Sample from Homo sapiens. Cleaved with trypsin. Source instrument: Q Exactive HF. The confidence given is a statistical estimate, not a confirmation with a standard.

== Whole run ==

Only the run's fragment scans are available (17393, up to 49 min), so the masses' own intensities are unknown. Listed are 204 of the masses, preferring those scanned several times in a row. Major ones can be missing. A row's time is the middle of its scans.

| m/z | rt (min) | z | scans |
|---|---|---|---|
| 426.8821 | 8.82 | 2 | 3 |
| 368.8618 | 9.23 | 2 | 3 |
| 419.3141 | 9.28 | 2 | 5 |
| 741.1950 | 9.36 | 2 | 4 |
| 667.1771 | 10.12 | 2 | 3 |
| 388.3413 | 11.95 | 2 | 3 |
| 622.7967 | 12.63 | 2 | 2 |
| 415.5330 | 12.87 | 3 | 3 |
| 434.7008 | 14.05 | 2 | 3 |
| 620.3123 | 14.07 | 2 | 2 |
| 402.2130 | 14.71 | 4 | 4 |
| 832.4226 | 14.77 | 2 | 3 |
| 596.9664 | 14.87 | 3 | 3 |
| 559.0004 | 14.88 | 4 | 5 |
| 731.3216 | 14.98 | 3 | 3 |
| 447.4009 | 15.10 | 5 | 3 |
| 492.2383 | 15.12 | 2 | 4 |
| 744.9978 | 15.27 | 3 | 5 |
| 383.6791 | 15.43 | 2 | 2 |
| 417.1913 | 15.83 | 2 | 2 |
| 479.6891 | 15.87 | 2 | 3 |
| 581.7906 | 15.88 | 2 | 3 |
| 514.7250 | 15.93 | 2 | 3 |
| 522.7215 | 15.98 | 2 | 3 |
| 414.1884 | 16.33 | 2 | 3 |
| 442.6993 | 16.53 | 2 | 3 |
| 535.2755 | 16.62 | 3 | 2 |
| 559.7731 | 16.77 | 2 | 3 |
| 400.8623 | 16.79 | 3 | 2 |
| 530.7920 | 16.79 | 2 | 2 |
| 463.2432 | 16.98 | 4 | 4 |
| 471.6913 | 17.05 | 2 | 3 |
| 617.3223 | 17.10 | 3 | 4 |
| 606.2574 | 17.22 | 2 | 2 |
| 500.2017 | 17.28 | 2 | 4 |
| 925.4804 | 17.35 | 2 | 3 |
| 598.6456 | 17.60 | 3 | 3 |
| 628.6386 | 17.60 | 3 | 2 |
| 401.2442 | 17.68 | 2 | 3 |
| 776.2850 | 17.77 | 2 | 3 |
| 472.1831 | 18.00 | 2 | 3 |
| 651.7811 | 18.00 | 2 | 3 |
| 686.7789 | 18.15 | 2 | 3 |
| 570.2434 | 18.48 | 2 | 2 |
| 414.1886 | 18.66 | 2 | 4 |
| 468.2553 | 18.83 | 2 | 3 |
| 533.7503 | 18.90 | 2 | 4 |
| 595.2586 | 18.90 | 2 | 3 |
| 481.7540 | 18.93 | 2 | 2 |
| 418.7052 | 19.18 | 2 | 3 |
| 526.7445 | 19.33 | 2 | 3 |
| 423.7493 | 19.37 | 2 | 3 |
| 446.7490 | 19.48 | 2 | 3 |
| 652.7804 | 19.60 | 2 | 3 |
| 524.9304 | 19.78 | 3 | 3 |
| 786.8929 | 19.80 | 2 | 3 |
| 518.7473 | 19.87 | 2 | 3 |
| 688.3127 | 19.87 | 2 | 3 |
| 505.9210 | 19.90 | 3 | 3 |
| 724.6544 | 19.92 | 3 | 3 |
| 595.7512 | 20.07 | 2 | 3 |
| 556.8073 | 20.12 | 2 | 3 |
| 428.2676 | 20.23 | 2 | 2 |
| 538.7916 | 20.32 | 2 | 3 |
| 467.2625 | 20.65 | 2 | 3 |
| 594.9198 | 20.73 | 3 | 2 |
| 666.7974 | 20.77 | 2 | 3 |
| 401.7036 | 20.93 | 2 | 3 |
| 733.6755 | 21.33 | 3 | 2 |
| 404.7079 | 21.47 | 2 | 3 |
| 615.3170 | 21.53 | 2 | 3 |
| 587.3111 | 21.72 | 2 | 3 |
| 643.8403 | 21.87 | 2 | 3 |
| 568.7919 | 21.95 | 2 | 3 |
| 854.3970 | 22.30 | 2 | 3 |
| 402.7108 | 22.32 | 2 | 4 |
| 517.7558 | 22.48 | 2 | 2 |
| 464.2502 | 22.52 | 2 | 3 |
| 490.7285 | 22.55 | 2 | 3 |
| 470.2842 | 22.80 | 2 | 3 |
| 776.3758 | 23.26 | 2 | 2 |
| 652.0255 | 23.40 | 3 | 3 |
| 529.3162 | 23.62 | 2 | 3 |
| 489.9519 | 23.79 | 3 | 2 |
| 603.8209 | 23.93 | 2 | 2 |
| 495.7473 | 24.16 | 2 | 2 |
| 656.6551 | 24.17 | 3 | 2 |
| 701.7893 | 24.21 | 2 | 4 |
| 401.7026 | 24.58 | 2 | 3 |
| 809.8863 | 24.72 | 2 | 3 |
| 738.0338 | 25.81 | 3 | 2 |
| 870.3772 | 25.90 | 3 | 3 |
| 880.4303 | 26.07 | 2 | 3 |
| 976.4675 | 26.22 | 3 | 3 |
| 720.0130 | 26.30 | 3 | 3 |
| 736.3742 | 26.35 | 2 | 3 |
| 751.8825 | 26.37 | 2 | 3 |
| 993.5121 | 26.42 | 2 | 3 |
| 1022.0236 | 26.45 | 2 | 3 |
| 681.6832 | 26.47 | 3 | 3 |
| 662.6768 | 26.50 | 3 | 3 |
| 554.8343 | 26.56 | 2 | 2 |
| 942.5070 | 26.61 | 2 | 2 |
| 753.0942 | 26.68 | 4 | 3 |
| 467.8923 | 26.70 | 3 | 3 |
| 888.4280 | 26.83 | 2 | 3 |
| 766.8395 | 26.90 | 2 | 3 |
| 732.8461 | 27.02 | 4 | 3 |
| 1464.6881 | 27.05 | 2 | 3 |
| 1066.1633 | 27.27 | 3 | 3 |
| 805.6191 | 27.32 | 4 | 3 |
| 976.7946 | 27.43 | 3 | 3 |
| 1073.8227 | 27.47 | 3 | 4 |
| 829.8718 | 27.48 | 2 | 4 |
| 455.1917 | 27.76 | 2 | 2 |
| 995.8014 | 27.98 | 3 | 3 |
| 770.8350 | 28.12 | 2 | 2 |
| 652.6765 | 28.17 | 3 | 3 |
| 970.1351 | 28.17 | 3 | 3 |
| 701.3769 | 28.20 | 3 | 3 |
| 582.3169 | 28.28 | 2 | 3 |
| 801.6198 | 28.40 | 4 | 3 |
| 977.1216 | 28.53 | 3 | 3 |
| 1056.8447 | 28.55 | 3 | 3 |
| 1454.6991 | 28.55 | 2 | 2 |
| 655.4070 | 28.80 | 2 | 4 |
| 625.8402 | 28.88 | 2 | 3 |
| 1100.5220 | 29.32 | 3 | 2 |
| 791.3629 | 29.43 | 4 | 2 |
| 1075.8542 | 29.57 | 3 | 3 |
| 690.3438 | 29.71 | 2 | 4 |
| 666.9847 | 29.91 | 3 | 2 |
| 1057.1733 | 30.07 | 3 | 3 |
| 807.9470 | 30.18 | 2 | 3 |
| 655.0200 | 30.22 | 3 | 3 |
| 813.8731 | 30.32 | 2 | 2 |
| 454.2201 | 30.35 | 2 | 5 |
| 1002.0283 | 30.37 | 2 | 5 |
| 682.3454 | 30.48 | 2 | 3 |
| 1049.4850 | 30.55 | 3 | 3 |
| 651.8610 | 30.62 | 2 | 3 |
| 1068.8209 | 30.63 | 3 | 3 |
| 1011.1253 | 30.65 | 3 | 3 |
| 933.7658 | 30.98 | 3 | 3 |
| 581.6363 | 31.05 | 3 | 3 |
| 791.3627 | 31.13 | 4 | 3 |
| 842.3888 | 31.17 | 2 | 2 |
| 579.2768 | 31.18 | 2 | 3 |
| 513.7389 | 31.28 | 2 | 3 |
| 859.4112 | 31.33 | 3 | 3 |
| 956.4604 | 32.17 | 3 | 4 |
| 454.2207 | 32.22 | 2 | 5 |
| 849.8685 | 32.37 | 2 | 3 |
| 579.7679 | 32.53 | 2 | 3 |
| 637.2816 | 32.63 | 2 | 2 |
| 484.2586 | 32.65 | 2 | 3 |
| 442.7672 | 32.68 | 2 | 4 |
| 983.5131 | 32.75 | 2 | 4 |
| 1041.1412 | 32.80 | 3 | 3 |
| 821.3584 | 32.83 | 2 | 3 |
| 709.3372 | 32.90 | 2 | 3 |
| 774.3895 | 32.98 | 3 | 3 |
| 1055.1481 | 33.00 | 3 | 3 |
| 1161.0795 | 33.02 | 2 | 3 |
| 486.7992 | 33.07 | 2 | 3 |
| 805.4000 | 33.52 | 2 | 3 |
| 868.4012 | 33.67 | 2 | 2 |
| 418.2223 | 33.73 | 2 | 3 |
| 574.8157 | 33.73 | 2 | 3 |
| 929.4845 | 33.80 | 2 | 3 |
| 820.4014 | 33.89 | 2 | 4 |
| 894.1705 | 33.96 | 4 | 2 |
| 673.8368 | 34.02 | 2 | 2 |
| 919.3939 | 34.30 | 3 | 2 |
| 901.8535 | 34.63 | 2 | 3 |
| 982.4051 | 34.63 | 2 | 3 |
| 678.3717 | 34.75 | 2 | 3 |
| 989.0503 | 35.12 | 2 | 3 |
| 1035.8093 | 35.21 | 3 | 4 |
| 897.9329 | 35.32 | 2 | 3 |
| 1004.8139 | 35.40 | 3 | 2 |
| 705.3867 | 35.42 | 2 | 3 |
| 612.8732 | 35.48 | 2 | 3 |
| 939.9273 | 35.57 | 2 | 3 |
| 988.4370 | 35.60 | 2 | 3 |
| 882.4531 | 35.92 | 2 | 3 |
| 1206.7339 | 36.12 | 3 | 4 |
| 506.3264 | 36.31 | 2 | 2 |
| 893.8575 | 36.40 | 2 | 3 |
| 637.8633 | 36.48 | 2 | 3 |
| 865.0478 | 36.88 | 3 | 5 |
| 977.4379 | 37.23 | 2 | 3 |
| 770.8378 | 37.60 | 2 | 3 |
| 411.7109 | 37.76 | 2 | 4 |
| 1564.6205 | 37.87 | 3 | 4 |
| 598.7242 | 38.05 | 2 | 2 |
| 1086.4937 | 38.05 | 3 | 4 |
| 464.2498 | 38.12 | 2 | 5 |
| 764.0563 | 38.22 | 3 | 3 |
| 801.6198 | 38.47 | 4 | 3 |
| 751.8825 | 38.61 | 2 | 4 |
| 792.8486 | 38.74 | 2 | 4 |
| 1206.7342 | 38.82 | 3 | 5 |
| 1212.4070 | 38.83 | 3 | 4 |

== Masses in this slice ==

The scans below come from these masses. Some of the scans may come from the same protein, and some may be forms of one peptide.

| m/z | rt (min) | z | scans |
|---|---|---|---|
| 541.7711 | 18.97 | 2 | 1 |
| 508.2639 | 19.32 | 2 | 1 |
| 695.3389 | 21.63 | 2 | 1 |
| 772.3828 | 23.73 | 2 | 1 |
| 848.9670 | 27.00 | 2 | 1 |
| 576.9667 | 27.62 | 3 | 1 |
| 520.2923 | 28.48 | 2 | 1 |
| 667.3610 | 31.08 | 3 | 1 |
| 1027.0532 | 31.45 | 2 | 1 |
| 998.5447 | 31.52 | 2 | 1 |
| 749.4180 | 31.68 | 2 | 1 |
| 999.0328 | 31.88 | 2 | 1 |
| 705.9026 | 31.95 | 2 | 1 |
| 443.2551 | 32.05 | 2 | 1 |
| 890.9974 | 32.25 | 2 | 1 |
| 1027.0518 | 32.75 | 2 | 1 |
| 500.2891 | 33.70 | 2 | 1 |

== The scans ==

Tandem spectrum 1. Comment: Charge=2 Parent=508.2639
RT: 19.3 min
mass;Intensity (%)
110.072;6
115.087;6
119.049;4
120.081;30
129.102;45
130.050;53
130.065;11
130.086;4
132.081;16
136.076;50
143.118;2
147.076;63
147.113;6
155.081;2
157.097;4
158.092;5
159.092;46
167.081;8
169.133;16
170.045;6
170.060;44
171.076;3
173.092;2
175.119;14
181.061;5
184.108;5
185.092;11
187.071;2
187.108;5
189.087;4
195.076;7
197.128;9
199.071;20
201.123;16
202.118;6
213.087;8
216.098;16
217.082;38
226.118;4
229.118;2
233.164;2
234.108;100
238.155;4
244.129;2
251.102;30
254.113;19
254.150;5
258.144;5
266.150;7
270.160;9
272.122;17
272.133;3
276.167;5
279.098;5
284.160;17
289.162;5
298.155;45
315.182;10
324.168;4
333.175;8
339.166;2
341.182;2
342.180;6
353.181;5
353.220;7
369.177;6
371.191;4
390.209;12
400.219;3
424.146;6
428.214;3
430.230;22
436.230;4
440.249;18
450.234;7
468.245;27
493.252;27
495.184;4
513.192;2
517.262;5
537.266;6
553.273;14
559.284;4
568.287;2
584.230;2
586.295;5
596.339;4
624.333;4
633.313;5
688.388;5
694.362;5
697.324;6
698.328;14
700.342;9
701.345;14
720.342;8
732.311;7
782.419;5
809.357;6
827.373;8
Annotation: 147.076 is y1; 234.108 is y2; 333.175 is y3; 430.230 is y4; 517.262 is y5; 701.345 is y7; 315.182 is b2; 586.295 is b5; 342.180 is b6(2+); 782.419 is b7; 130.050 is y1-17; 216.098 is y2-18; 217.082 is y2-17; 298.155 is b2-17; 568.287 is b5-18; 254.113 is internal PSS-18; 266.150 is internal SPV-18; 272.122 is internal PSS; 284.160 is internal SPV; 369.177 is internal PSSP; 371.191 is internal SSPV; 400.219 is internal KPSS; 468.245 is internal PSSPV; 159.092 is imm(W)
Best hit: WKPSSPVSQ
Probability correct: 0.99
Not ruled out: -
From: BPI fold-containing family B member 1 (BPIFB1, Q8TDL5)

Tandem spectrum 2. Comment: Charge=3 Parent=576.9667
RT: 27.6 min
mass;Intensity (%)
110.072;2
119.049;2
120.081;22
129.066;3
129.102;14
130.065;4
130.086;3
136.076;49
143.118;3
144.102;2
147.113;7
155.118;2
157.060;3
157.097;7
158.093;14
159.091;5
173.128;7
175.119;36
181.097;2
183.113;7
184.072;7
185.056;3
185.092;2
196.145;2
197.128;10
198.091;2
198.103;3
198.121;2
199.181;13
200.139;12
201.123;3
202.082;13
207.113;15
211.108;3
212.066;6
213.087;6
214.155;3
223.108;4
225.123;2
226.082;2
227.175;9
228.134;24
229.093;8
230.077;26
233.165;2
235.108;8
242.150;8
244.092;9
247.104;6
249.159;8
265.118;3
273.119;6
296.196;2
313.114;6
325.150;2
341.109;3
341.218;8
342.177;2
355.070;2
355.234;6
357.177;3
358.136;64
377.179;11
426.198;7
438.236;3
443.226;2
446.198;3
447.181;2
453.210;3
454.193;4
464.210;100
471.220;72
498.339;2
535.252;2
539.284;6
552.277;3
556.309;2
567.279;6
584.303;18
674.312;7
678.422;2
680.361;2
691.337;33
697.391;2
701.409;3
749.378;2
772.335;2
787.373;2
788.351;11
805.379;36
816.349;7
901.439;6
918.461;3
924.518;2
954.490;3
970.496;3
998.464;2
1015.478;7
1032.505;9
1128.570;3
Annotation: 175.119 is y1; 377.179 is y3; 464.210 is y4; 691.337 is y6; 805.379 is y7; 918.461 is y8; 1032.505 is y9; 230.077 is b2; 358.136 is b3; 471.220 is b4; 584.303 is b5; 697.391 is b6; 924.518 is b8; 158.093 is y1-17; 273.119 is y2-17; 446.198 is y4-18; 447.181 is y4-17; 674.312 is y6-17; 787.373 is y7-18; 788.351 is y7-17; 901.439 is y8-17; 1015.478 is y9-17; 1128.570 is y10-17; 212.066 is b2-18; 341.109 is b3-17; 453.210 is b4-18; 454.193 is b4-17; 567.279 is b5-17; 680.361 is b6-17; 202.082 is a2; 443.226 is a4; 556.309 is a5; 173.128 is internal IS-28; 183.113 is internal IS-18; 199.181 is internal LI-28; 200.139 is internal LN-28; 201.123 is internal IS; 214.155 is internal QL-28; 227.175 is internal LI; 228.134 is internal LN; 229.093 is internal NN; 242.150 is internal QL; 244.092 is internal DQ; 341.218 is internal ILN; 342.177 is internal NLN; 355.234 is internal QLI; 357.177 is internal DQL
Best hit: [+57.0215]-GDQLILNLNNISSDR
Probability correct: 0.70
Not ruled out: none of these (confidence 0.30)
From: BPI fold-containing family B member 1 (BPIFB1, Q8TDL5), if the peptide is right

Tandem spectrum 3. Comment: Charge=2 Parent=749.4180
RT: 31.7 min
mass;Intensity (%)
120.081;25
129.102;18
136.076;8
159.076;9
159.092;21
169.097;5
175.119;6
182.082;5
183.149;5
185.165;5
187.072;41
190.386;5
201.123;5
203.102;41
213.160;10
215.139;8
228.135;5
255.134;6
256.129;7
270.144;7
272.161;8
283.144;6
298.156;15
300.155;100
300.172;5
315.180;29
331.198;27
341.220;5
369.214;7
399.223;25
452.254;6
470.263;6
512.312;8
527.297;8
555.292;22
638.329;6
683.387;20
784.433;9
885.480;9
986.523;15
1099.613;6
Annotation: 203.102 is y2; 331.198 is y3; 885.480 is y8; 986.523 is y9; 1099.613 is y10; 187.072 is b2; 300.155 is b3; 399.223 is b4; 512.312 is b5; 683.387 is y13-17(2+); 159.076 is a2; 272.161 is a3; 169.097 is internal PA; 185.165 is internal LV-28; 201.123 is internal SL; 213.160 is internal LV; 215.139 is internal LT; 256.129 is internal PAS; 270.144 is internal TPA; 300.172 is internal LW; 315.180 is internal WK; 369.214 is internal PASL; 555.292 is internal PASLW; 159.092 is imm(W)
Best hit: DALVLTPASLWKPS
Probability correct: 0.99
Not ruled out: -
From: BPI fold-containing family B member 1 (BPIFB1, Q8TDL5)

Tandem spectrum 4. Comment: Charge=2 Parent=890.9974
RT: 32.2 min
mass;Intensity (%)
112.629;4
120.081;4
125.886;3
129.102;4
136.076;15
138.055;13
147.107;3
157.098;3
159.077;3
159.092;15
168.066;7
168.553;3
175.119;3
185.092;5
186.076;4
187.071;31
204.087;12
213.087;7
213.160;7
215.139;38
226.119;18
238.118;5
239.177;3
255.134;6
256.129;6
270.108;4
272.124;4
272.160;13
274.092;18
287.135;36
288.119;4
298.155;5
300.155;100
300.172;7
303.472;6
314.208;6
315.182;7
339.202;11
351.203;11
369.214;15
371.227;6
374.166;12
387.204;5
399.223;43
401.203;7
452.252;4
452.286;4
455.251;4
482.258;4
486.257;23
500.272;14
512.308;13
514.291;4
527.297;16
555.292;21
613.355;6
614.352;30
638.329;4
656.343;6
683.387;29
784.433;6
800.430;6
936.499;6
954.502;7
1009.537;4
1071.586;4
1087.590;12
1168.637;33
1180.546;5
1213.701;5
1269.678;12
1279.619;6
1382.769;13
Relative to scan 3, this peptide measures about 283.16 Da heavier. Shared peaks include scan 3's b2, b3, b4 and b5. Shifted by that mass: scan 3's y2 to 486.257 (y5 here), y3 to 614.352 (y6 here), y8 to 1168.637 (y11 here), y9 to 1269.678 (y12 here), y10 to 1382.769 (y13 here).
Annotation: 215.139 is y2; 486.257 is y5; 614.352 is y6; 800.430 is y7; 1071.586 is y10; 1168.637 is y11; 1269.678 is y12; 1382.769 is y13; 187.071 is b2; 300.155 is b3; 399.223 is b4; 512.308 is b5; 613.355 is b6; 159.077 is a2; 272.160 is a3; 371.227 is a4; 157.098 is internal PS-28; 185.092 is internal PS; 213.160 is internal LV; 238.118 is internal PAS-18; 256.129 is internal PAS; 272.124 is internal PSS; 300.172 is internal LW; 314.208 is internal VLT; 315.182 is internal WK; 369.214 is internal PASL; 387.204 is internal SLW; 555.292 is internal PASLW; 683.387 is internal PASLWK; 159.092 is imm(W)
Best hit: DALVLTPASLWKPSSPV
Probability correct: 0.99
Not ruled out: -
From: BPI fold-containing family B member 1 (BPIFB1, Q8TDL5)

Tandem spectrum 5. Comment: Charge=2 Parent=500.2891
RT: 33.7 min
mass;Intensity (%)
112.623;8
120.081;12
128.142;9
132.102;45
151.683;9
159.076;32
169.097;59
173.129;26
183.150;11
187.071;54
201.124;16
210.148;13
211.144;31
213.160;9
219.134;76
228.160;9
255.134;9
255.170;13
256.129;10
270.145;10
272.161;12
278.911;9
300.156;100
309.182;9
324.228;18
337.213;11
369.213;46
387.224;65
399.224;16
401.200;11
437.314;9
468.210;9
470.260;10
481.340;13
Compared with scan 3, the neutral mass is about 498.26 Da lighter. Recurring here: scan 3's b2, b3 and b4. Shifted by that mass: scan 3's y8 to 387.224 (y4 here).
Annotation: 132.102 is y1; 219.134 is y2; 387.224 is y4; 187.071 is b2; 300.156 is b3; 399.224 is b4; 201.124 is y2-18; 369.213 is y4-18; 470.260 is y5-18; 159.076 is a2; 272.161 is a3; 169.097 is internal PA; 213.160 is internal LV; 256.129 is internal PAS; 270.145 is internal TPA
Best hit: DALVLTPASL
Probability correct: 0.99
Not ruled out: -
From: BPI fold-containing family B member 1 (BPIFB1, Q8TDL5)

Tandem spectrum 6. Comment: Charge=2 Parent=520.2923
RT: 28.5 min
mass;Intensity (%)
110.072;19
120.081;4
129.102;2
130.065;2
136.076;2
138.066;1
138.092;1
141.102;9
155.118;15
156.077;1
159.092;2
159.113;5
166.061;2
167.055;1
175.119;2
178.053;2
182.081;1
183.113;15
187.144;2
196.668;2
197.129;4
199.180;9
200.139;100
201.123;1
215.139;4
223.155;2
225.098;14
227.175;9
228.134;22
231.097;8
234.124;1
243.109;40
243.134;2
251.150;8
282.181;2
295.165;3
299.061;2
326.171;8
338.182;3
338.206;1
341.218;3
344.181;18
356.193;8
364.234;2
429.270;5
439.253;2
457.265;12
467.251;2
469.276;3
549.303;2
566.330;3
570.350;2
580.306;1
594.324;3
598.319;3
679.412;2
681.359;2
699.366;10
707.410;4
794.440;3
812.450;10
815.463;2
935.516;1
Annotation: 243.109 is y2; 356.193 is y3; 469.276 is y4; 598.319 is y5; 699.366 is y6; 812.450 is y7; 228.134 is b2; 341.218 is b3; 225.098 is y2-18; 338.182 is y3-18; 580.306 is y5-18; 681.359 is y6-18; 794.440 is y7-18; 200.139 is a2; 187.144 is internal IT-28; 197.129 is internal IT-18; 199.180 is internal II-28; 215.139 is internal IT; 223.155 is internal IH-28; 227.175 is internal II; 231.097 is internal TE; 243.134 is internal EI; 251.150 is internal IH; 326.171 is internal ITE-18; 344.181 is internal ITE; 364.234 is internal IIH; 457.265 is internal IITE; 110.072 is imm(H)
Best hit: NIITEIIHS
Probability correct: 0.99
Not ruled out: -
From: BPI fold-containing family B member 1 (BPIFB1, Q8TDL5)

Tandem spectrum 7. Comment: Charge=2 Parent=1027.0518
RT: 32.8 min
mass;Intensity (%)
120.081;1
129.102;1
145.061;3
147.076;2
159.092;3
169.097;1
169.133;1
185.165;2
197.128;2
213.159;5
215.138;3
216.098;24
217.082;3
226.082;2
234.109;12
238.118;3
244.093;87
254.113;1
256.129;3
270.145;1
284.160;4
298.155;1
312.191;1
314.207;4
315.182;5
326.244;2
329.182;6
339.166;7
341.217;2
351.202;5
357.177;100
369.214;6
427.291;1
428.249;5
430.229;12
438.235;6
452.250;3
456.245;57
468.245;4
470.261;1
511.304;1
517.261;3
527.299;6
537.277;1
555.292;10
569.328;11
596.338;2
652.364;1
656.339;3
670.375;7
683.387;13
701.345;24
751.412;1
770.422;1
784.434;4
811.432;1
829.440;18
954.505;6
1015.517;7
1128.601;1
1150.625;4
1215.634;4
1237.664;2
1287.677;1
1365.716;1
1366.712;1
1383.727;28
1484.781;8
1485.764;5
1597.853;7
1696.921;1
Against scan 1, the neutral mass is about 1037.58 Da heavier. Shared peaks include scan 1's y1, y2, y4, y5 and y7.
Annotation: 147.076 is y1; 234.109 is y2; 430.229 is y4; 517.261 is y5; 701.345 is y7; 829.440 is y8; 1015.517 is y9; 1128.601 is y10; 1215.634 is y11; 1383.727 is y13; 1484.781 is y14; 1597.853 is y15; 1696.921 is y16; 244.093 is b2; 357.177 is b3; 456.245 is b4; 569.328 is b5; 670.375 is b6; 217.082 is y2-17; 811.432 is y8-18; 1365.716 is y13-18; 226.082 is b2-18; 339.166 is b3-18; 438.235 is b4-18; 652.364 is b6-18; 145.061 is a1; 216.098 is a2; 329.182 is a3; 428.249 is a4; 169.097 is internal PA; 169.133 is internal PV-28; 185.165 is internal LV-28; 197.128 is internal PV; 213.159 is internal LV; 215.138 is internal LT; 238.118 is internal PAS-18; 256.129 is internal PAS; 270.145 is internal TPA; 284.160 is internal SPV; 312.191 is internal LTP; 314.207 is internal VLT; 315.182 is internal WK; 326.244 is internal LVL; 369.214 is internal PASL; 427.291 is internal LVLT; 468.245 is internal PSSPV; 555.292 is internal PASLW; 683.387 is internal PASLWK; 159.092 is imm(W); 1366.712 is y13-18 iso1
Best hit: [+57.0215]-DALVLTPASLWKPSSPVSQ
Probability correct: 0.70
Not ruled out: none of these (confidence 0.30)
From: BPI fold-containing family B member 1 (BPIFB1, Q8TDL5), if the peptide is right

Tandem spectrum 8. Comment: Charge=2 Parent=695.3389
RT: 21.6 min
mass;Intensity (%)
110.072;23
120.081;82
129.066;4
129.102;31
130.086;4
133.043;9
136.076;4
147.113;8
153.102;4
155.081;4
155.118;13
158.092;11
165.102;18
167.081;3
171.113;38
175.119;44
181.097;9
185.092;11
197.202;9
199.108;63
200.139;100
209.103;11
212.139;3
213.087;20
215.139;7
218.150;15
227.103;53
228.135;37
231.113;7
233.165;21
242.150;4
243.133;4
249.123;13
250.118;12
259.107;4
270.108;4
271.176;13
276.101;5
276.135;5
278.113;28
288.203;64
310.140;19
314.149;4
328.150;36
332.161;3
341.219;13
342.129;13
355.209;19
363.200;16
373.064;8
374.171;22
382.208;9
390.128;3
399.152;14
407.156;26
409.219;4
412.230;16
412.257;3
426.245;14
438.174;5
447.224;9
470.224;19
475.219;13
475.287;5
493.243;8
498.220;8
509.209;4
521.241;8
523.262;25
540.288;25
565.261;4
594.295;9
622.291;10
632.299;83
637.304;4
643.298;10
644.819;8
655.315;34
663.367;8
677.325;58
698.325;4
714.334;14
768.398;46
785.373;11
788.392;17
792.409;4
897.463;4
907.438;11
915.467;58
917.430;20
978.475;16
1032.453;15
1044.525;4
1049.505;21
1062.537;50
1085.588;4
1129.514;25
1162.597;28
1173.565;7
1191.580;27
Annotation: 147.113 is y1; 218.150 is y2; 355.209 is y3; 412.230 is y4; 540.288 is y5; 655.315 is y6; 768.398 is y7; 915.467 is y8; 1062.537 is y9; 1191.580 is y10; 644.819 is y11(2+); 199.108 is b2; 328.150 is b3; 475.219 is b4; 622.291 is b5; 129.102 is y1-18; 130.086 is y1-17; 200.139 is y2-18; 523.262 is y5-17; 637.304 is y6-18; 897.463 is y8-18; 1044.525 is y9-18; 1173.565 is y10-18; 181.097 is b2-18; 310.140 is b3-18; 171.113 is a2; 447.224 is a4; 594.295 is a5; 374.171 is internal PEF; 438.174 is internal DQGH; 521.241 is internal PEFF; 110.072 is imm(H); 120.081 is imm(F)
Best hit: TPEFFIDQGHAK
Probability correct: 0.90
Not ruled out: -
From: BPI fold-containing family B member 1 (BPIFB1, Q8TDL5)

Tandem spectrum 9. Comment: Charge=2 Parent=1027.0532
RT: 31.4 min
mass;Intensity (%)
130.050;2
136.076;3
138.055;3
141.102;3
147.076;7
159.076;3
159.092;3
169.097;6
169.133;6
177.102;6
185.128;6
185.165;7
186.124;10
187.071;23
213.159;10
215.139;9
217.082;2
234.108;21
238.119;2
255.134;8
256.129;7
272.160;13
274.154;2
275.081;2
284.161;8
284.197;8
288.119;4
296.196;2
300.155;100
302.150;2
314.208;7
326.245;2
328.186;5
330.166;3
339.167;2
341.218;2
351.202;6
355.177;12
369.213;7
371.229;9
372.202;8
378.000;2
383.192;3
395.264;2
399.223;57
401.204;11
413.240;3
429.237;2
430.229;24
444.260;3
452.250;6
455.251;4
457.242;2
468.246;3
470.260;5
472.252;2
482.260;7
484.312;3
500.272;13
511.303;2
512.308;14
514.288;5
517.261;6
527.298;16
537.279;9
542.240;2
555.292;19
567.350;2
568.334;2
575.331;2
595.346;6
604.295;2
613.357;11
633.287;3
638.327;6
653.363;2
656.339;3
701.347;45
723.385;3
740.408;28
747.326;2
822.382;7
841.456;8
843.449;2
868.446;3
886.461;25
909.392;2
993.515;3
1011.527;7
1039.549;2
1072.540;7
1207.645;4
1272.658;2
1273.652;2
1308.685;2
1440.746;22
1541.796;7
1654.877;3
Compared with scan 4, the neutral mass is about 272.11 Da heavier. Shared peaks include scan 4's b2, b3, b4, b5 and b6. Shifted by that mass: that scan's y6 to 886.461 (y8 here), y7 to 1072.540 (y9 here), y11 to 1440.746 (y13 here), y12 to 1541.796 (y14 here), y13 to 1654.877 (y15 here).
Annotation: 147.076 is y1; 234.108 is y2; 430.229 is y4; 517.261 is y5; 604.295 is y6; 701.347 is y7; 886.461 is y8; 1072.540 is y9; 1272.658 is y11; 1440.746 is y13; 1541.796 is y14; 1654.877 is y15; 187.071 is b2; 300.155 is b3; 399.223 is b4; 512.308 is b5; 613.357 is b6; 130.050 is y1-17; 217.082 is y2-17; 868.446 is y8-18; 595.346 is b6-18; 159.076 is a2; 272.160 is a3; 371.229 is a4; 484.312 is a5; 141.102 is internal PA-28; 169.097 is internal PA; 185.128 is internal AL; 185.165 is internal LV-28; 213.159 is internal LV; 215.139 is internal LT; 238.119 is internal PAS-18; 256.129 is internal PAS; 284.161 is internal SPV; 284.197 is internal ALV; 296.196 is internal VLT-18; 314.208 is internal VLT; 326.245 is internal LVL; 369.213 is internal PASL; 372.202 is internal WK[+57.0215]; 457.242 is internal K[+57.0215]PSS; 468.246 is internal PSSPV; 555.292 is internal PASLW; 740.408 is internal PASLWK[+57.0215]; 159.092 is imm(W); 1273.652 is y11 iso1
Best hit: DALVLTPASLWK[+57.0215]PSSPVSQ
Probability correct: 0.90
Not ruled out: -
From: BPI fold-containing family B member 1 (BPIFB1, Q8TDL5)

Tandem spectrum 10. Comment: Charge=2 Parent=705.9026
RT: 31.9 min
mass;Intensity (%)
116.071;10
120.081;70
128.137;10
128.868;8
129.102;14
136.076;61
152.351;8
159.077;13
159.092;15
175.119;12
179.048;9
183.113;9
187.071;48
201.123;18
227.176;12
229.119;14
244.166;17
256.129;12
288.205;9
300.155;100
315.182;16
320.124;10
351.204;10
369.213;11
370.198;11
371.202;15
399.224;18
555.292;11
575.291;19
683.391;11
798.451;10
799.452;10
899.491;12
Relative to scan 3, this peptide measures about 87.03 Da lighter. Recurring here: scan 3's b2, b3 and b4. Shifted by that mass: scan 3's y2 to 116.071 (y1 here), y3 to 244.166 (y2 here), y8 to 798.451 (y7 here), y9 to 899.491 (y8 here).
Annotation: 116.071 is y1; 244.166 is y2; 351.204 is y6(2+); 798.451 is y7; 899.491 is y8; 187.071 is b2; 300.155 is b3; 399.224 is b4; 683.391 is y6-18; 159.077 is a2; 183.113 is internal SL-18; 201.123 is internal SL; 256.129 is internal PAS; 315.182 is internal WK; 369.213 is internal PASL; 555.292 is internal PASLW; 159.092 is imm(W)
Best hit: DALVLTPASLWKP
Probability correct: 0.99
Not ruled out: -
From: BPI fold-containing family B member 1 (BPIFB1, Q8TDL5)

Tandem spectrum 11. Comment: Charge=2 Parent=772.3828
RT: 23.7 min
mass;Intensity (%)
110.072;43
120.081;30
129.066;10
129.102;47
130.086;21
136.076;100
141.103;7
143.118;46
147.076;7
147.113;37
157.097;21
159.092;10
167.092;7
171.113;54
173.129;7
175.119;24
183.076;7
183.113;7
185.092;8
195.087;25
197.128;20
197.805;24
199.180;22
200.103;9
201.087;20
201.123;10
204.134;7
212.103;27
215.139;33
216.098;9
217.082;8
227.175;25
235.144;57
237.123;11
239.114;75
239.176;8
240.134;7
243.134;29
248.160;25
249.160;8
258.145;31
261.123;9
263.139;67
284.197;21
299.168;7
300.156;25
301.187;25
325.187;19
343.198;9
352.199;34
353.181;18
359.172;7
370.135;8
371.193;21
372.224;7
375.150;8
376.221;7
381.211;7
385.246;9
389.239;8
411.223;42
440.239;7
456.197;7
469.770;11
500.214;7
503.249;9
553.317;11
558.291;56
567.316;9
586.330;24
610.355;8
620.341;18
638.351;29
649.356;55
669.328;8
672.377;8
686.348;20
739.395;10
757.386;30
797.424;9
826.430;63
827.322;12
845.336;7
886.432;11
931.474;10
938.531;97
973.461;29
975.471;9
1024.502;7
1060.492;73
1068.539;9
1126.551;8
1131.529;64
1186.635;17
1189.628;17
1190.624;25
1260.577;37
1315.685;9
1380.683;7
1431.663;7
Annotation: 147.113 is y1; 248.160 is y2; 411.223 is y3; 558.291 is y4; 686.348 is y5; 757.386 is y6; 886.432 is y7; 973.461 is y8; 1060.492 is y9; 1131.529 is y10; 1260.577 is y11; 171.113 is b2; 284.197 is b3; 129.102 is y1-18; 130.086 is y1-17; 669.328 is y5-17; 143.118 is a2; 300.156 is internal GIE; 371.193 is internal GIEA; 375.150 is internal EASS; 120.081 is imm(F); 136.076 is imm(Y)
Best hit: LGIEASSEAQFYTK
Probability correct: 0.99
Not ruled out: -
From: BPI fold-containing family B member 1 (BPIFB1, Q8TDL5)

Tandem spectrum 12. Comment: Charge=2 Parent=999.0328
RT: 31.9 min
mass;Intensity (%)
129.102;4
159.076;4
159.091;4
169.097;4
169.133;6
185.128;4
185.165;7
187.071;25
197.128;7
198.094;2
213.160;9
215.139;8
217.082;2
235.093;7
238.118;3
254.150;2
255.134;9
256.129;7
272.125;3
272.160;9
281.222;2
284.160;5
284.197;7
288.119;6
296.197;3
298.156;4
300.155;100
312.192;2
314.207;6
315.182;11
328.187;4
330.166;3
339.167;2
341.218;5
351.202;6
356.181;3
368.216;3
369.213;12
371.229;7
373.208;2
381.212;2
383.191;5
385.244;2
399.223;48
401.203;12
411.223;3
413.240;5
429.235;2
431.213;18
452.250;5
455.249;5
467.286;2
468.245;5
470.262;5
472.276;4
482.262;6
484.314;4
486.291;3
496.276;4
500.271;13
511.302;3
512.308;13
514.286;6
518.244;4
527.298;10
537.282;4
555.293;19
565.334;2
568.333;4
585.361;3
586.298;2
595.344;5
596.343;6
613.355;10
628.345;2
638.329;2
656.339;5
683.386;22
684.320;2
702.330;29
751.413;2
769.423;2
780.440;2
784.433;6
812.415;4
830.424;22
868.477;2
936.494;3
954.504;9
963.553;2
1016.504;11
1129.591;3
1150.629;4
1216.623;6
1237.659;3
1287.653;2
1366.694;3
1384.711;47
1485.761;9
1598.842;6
Against scan 9, this peptide measures about 56.04 Da lighter. Recurring here: scan 9's b2, b3, b4, b5 and b6. Moved by the same mass: that scan's y8 to 830.424, y9 to 1016.504, y11 to 1216.623, y13 to 1384.711, y14 to 1485.761.
Annotation: 235.093 is y2; 431.213 is y4; 518.244 is y5; 702.330 is y7; 830.424 is y8; 1016.504 is y9; 1129.591 is y10; 1216.623 is y11; 1287.653 is y12; 1384.711 is y13; 1485.761 is y14; 1598.842 is y15; 187.071 is b2; 300.155 is b3; 399.223 is b4; 512.308 is b5; 613.355 is b6; 868.477 is b9; 217.082 is y2-18; 684.320 is y7-18; 812.415 is y8-18; 1366.694 is y13-18; 381.212 is b4-18; 595.344 is b6-18; 963.553 is b10-18; 159.076 is a2; 272.160 is a3; 371.229 is a4; 484.314 is a5; 585.361 is a6; 169.097 is internal PA; 169.133 is internal PV-28; 185.128 is internal AL; 185.165 is internal LV-28; 197.128 is internal PV; 213.160 is internal LV; 215.139 is internal LT; 238.118 is internal PAS-18; 256.129 is internal PAS; 272.125 is internal PSS; 284.160 is internal SPV; 284.197 is internal ALV; 296.197 is internal VLT-18; 312.192 is internal LTP; 314.207 is internal VLT; 315.182 is internal WK; 369.213 is internal PASL; 468.245 is internal PSSPV; 555.293 is internal PASLW; 683.386 is internal PASLWK; 159.091 is imm(W)
Best hit: DALVLTPASLWKPSSPVSQ[+0.9840]
Probability correct: 0.99
Not ruled out: -
From: BPI fold-containing family B member 1 (BPIFB1, Q8TDL5)

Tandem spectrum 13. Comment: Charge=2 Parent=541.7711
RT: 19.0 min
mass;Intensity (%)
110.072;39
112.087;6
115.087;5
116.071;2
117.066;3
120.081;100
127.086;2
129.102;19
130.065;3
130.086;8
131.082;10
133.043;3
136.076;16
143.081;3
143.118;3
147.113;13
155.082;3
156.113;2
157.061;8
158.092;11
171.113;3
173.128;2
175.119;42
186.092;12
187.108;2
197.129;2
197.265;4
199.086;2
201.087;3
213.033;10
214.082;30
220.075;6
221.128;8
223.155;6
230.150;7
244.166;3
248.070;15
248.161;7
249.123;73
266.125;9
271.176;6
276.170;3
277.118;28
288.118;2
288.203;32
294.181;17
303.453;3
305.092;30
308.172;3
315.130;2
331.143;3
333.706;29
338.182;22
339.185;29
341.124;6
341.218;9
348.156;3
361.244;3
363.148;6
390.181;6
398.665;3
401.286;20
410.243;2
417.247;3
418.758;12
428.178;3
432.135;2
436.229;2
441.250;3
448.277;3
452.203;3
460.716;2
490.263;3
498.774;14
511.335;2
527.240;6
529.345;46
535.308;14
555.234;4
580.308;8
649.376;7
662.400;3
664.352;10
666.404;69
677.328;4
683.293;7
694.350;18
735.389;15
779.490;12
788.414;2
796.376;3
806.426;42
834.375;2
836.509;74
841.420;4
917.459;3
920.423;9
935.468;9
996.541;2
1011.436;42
Annotation: 147.113 is y1; 248.161 is y2; 361.244 is y3; 448.277 is y4; 535.308 is y5; 664.352 is y6; 735.389 is y7; 806.426 is y8; 935.468 is y9; 277.118 is b2; 348.156 is b3; 129.102 is y1-18; 130.086 is y1-17; 230.150 is y2-18; 788.414 is y8-18; 917.459 is y9-18; 249.123 is a2; 288.118 is internal AES; 120.081 is imm(F)
Best hit: FEAAESSLTK
Probability correct: 0.99
Not ruled out: -
From: BPI fold-containing family B member 1 (BPIFB1, Q8TDL5)

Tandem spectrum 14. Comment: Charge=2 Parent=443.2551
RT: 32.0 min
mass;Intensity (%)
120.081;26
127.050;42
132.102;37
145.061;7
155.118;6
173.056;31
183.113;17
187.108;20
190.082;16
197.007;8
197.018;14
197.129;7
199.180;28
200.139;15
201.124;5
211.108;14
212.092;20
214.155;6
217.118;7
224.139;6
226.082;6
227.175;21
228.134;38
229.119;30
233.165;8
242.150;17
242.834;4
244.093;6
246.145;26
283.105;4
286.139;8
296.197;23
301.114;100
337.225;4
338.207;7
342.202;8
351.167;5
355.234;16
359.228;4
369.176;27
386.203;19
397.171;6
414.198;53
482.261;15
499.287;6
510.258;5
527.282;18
Annotation: 132.102 is y1; 246.145 is y2; 359.228 is y3; 173.056 is b2; 301.114 is b3; 414.198 is b4; 527.282 is b5; 228.134 is y2-18; 229.119 is y2-17; 342.202 is y3-17; 283.105 is b3-18; 397.171 is b4-17; 510.258 is b5-17; 145.061 is a2; 386.203 is a4; 499.287 is a5; 199.180 is internal LI-28; 214.155 is internal QL-28; 227.175 is internal LI; 242.150 is internal QL; 244.093 is internal DQ; 355.234 is internal QLI
Best hit: GDQLILNL
Probability correct: 0.99
Not ruled out: -
From: BPI fold-containing family B member 1 (BPIFB1, Q8TDL5)

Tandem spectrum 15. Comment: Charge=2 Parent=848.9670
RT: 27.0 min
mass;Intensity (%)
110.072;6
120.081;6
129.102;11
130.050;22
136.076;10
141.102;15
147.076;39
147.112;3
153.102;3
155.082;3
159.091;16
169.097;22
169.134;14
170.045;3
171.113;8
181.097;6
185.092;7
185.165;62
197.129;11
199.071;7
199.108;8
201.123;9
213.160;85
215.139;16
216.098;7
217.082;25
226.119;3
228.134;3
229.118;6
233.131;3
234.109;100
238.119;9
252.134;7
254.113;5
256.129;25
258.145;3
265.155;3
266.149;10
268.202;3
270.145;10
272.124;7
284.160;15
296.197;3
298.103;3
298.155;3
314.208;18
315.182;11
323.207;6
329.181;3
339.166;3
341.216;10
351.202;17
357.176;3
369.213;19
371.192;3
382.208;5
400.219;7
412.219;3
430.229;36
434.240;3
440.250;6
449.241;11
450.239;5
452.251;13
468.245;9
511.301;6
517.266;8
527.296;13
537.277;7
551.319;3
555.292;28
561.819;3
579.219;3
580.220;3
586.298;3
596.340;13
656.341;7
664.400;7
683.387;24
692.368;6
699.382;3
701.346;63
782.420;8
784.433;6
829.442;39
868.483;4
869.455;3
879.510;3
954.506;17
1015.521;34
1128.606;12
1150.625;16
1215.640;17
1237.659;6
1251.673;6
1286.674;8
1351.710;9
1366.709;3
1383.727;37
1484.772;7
Compared with scan 9, this peptide measures about 356.17 Da lighter. The peaks in common include that scan's y1, y2, y4, y5 and y7.
Annotation: 147.076 is y1; 234.109 is y2; 430.229 is y4; 517.266 is y5; 701.346 is y7; 829.442 is y8; 1015.521 is y9; 1128.606 is y10; 1215.640 is y11; 1286.674 is y12; 1383.727 is y13; 692.368 is y13(2+); 1484.772 is y14; 213.160 is b2; 314.208 is b3; 130.050 is y1-17; 216.098 is y2-18; 217.082 is y2-17; 412.219 is y4-18; 1366.709 is y13-17; 296.197 is b3-18; 551.319 is b6-18; 664.400 is b7-18; 185.165 is a2; 141.102 is internal PA-28; 169.097 is internal PA; 169.134 is internal PV-28; 171.113 is internal TP-28; 181.097 is internal TP-18; 185.092 is internal PS; 197.129 is internal PV; 199.108 is internal TP; 201.123 is internal SL; 215.139 is internal LT; 238.119 is internal PAS-18; 252.134 is internal TPA-18; 254.113 is internal PSS-18; 256.129 is internal PAS; 266.149 is internal SPV-18; 270.145 is internal TPA; 272.124 is internal PSS; 284.160 is internal SPV; 315.182 is internal WK; 357.176 is internal TPAS; 369.213 is internal PASL; 371.192 is internal SSPV; 400.219 is internal KPSS; 468.245 is internal PSSPV; 555.292 is internal PASLW; 683.387 is internal PASLWK; 159.091 is imm(W)
Best hit: VLTPASLWKPSSPVSQ
Probability correct: 0.99
Not ruled out: -
From: BPI fold-containing family B member 1 (BPIFB1, Q8TDL5)

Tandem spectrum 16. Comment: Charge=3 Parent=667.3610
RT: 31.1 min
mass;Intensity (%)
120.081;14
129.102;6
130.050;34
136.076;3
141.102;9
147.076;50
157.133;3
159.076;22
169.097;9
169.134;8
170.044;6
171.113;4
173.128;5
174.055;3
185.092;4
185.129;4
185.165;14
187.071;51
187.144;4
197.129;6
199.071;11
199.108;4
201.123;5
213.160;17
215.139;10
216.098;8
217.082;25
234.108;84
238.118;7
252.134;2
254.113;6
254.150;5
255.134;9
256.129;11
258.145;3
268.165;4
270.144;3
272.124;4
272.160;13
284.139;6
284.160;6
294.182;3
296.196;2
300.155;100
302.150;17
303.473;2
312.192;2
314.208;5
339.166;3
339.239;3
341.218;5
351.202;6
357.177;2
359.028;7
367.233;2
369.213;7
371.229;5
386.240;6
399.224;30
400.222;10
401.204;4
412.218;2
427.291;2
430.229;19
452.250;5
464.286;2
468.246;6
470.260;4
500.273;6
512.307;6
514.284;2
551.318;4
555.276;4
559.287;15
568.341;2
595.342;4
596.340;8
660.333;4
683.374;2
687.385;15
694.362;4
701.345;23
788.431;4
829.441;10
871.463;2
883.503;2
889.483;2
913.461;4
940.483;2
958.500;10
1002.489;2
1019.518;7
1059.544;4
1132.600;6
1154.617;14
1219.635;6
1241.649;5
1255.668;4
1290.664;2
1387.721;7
Compared with scan 9, the neutral mass is about 53.03 Da lighter. Recurring here: scan 9's b2, b3, b4, b5, y1, y2, y4 and y7. Moved by the same mass: that scan's y9 to 1019.518, y11 to 1219.635, y13 to 1387.721.
Annotation: 147.076 is y1; 234.108 is y2; 430.229 is y4; 701.345 is y7; 829.441 is y8; 1019.518 is y9; 1132.600 is y10; 1219.635 is y11; 1290.664 is y12; 1387.721 is y13; 694.362 is y13(2+); 187.071 is b2; 300.155 is b3; 399.224 is b4; 512.307 is b5; 130.050 is y1-17; 216.098 is y2-18; 217.082 is y2-17; 412.218 is y4-18; 1002.489 is y9-17; 595.342 is b6-18; 159.076 is a2; 272.160 is a3; 371.229 is a4; 141.102 is internal PA-28; 157.133 is internal AL-28; 169.097 is internal PA; 169.134 is internal PV-28; 171.113 is internal TP-28; 173.128 is internal SL-28; 185.092 is internal PS; 185.129 is internal AL; 185.165 is internal LV-28; 187.144 is internal LT-28; 197.129 is internal PV; 199.108 is internal TP; 201.123 is internal SL; 213.160 is internal LV; 215.139 is internal LT; 238.118 is internal PAS-18; 252.134 is internal TPA-18; 254.113 is internal PSS-18; 256.129 is internal PAS; 270.144 is internal TPA; 272.124 is internal PSS; 284.160 is internal SPV; 294.182 is internal LTP-18; 296.196 is internal VLT-18; 312.192 is internal LTP; 314.208 is internal VLT; 357.177 is internal TPAS; 369.213 is internal PASL; 400.222 is internal KPSS; 427.291 is internal LVLT; 468.246 is internal PSSPV; 555.276 is internal PSSPVS; 559.287 is internal PASLW[+3.9949]; 687.385 is internal PASLW[+3.9949]K
Best hit: DALVLTPASLW[+3.9949]KPSSPVSQ
Probability correct: 0.90
Not ruled out: -
From: BPI fold-containing family B member 1 (BPIFB1, Q8TDL5)

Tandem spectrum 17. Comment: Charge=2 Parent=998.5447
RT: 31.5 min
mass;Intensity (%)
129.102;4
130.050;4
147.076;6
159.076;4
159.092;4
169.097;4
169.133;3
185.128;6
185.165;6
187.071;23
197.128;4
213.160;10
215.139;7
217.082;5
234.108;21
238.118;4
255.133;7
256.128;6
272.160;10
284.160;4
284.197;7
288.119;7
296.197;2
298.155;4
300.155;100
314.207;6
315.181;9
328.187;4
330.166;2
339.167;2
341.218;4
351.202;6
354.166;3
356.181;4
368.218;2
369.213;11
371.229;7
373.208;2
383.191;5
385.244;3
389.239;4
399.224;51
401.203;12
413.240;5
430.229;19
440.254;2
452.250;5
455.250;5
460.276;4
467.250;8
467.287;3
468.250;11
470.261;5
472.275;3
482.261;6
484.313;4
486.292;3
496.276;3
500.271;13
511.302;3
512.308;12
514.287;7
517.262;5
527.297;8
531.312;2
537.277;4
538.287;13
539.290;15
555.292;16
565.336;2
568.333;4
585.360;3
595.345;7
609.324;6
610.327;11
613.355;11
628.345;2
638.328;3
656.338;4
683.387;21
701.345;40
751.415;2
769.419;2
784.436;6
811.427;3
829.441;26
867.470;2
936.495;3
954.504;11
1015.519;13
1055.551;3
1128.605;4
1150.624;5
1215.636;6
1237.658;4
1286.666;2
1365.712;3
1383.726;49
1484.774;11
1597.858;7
Compared with scan 9, the neutral mass is about 57.02 Da lighter. The peaks in common include scan 9's b4, b5, b6, y1, y2, y4, y5 and y7. Moved by the same mass: scan 9's y8 to 829.441, y9 to 1015.519, y11 to 1215.636, y13 to 1383.726, y14 to 1484.774.
Annotation: 147.076 is y1; 234.108 is y2; 430.229 is y4; 517.262 is y5; 701.345 is y7; 829.441 is y8; 1015.519 is y9; 1128.605 is y10; 1215.636 is y11; 1286.666 is y12; 1383.726 is y13; 1484.774 is y14; 1597.858 is y15; 187.071 is b2; 300.155 is b3; 399.224 is b4; 512.308 is b5; 613.355 is b6; 130.050 is y1-17; 217.082 is y2-17; 811.427 is y8-18; 1365.712 is y13-18; 595.345 is b6-18; 159.076 is a2; 272.160 is a3; 371.229 is a4; 484.313 is a5; 585.360 is a6; 169.097 is internal PA; 169.133 is internal PV-28; 185.128 is internal AL; 185.165 is internal LV-28; 197.128 is internal PV; 213.160 is internal LV; 215.139 is internal LT; 238.118 is internal PAS-18; 256.128 is internal PAS; 284.160 is internal SPV; 284.197 is internal ALV; 296.197 is internal VLT-18; 314.207 is internal VLT; 315.181 is internal WK; 369.213 is internal PASL; 555.292 is internal PASLW; 683.387 is internal PASLWK; 159.092 is imm(W)
Best hit: DALVLTPASLWKPSSPVSQ
Probability correct: 0.99
Not ruled out: -
From: BPI fold-containing family B member 1 (BPIFB1, Q8TDL5)

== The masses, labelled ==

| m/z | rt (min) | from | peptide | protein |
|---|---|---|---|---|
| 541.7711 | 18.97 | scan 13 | FEAAESSLTK | BPIFB1 |
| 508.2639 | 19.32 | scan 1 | WKPSSPVSQ | BPIFB1 |
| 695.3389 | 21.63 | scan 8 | TPEFFIDQGHAK | BPIFB1 |
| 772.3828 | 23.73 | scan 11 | LGIEASSEAQFYTK | BPIFB1 |
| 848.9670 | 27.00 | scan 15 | VLTPASLWKPSSPVSQ | BPIFB1 |
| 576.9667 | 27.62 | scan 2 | [+57.0215]-GDQLILNLNNISSDR (uncertain) | BPIFB1, if the peptide is right |
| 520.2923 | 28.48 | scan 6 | NIITEIIHS | BPIFB1 |
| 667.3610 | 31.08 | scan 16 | DALVLTPASLW[+3.9949]KPSSPVSQ | BPIFB1 |
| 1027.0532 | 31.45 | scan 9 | DALVLTPASLWK[+57.0215]PSSPVSQ | BPIFB1 |
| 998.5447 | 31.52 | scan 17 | DALVLTPASLWKPSSPVSQ | BPIFB1 |
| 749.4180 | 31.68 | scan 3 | DALVLTPASLWKPS | BPIFB1 |
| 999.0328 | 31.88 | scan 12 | DALVLTPASLWKPSSPVSQ[+0.9840] | BPIFB1 |
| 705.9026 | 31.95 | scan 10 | DALVLTPASLWKP | BPIFB1 |
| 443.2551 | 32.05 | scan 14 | GDQLILNL | BPIFB1 |
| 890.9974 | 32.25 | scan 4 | DALVLTPASLWKPSSPV | BPIFB1 |
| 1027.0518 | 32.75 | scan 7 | [+57.0215]-DALVLTPASLWKPSSPVSQ (uncertain) | BPIFB1, if the peptide is right |
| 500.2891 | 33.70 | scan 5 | DALVLTPASL | BPIFB1 |

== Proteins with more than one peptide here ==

- Scans 1, 3, 4, 5, 6, 8, 9, 10, 11, 12, 13, 14, 15, 16 and 17: 12 peptides of BPI fold-containing family B member 1 (BPIFB1, Q8TDL5). These scans cover residues 345-356, 378-399, 424-432 and 456-484 of its 484 residues. Scans 2 and 7 may belong here too.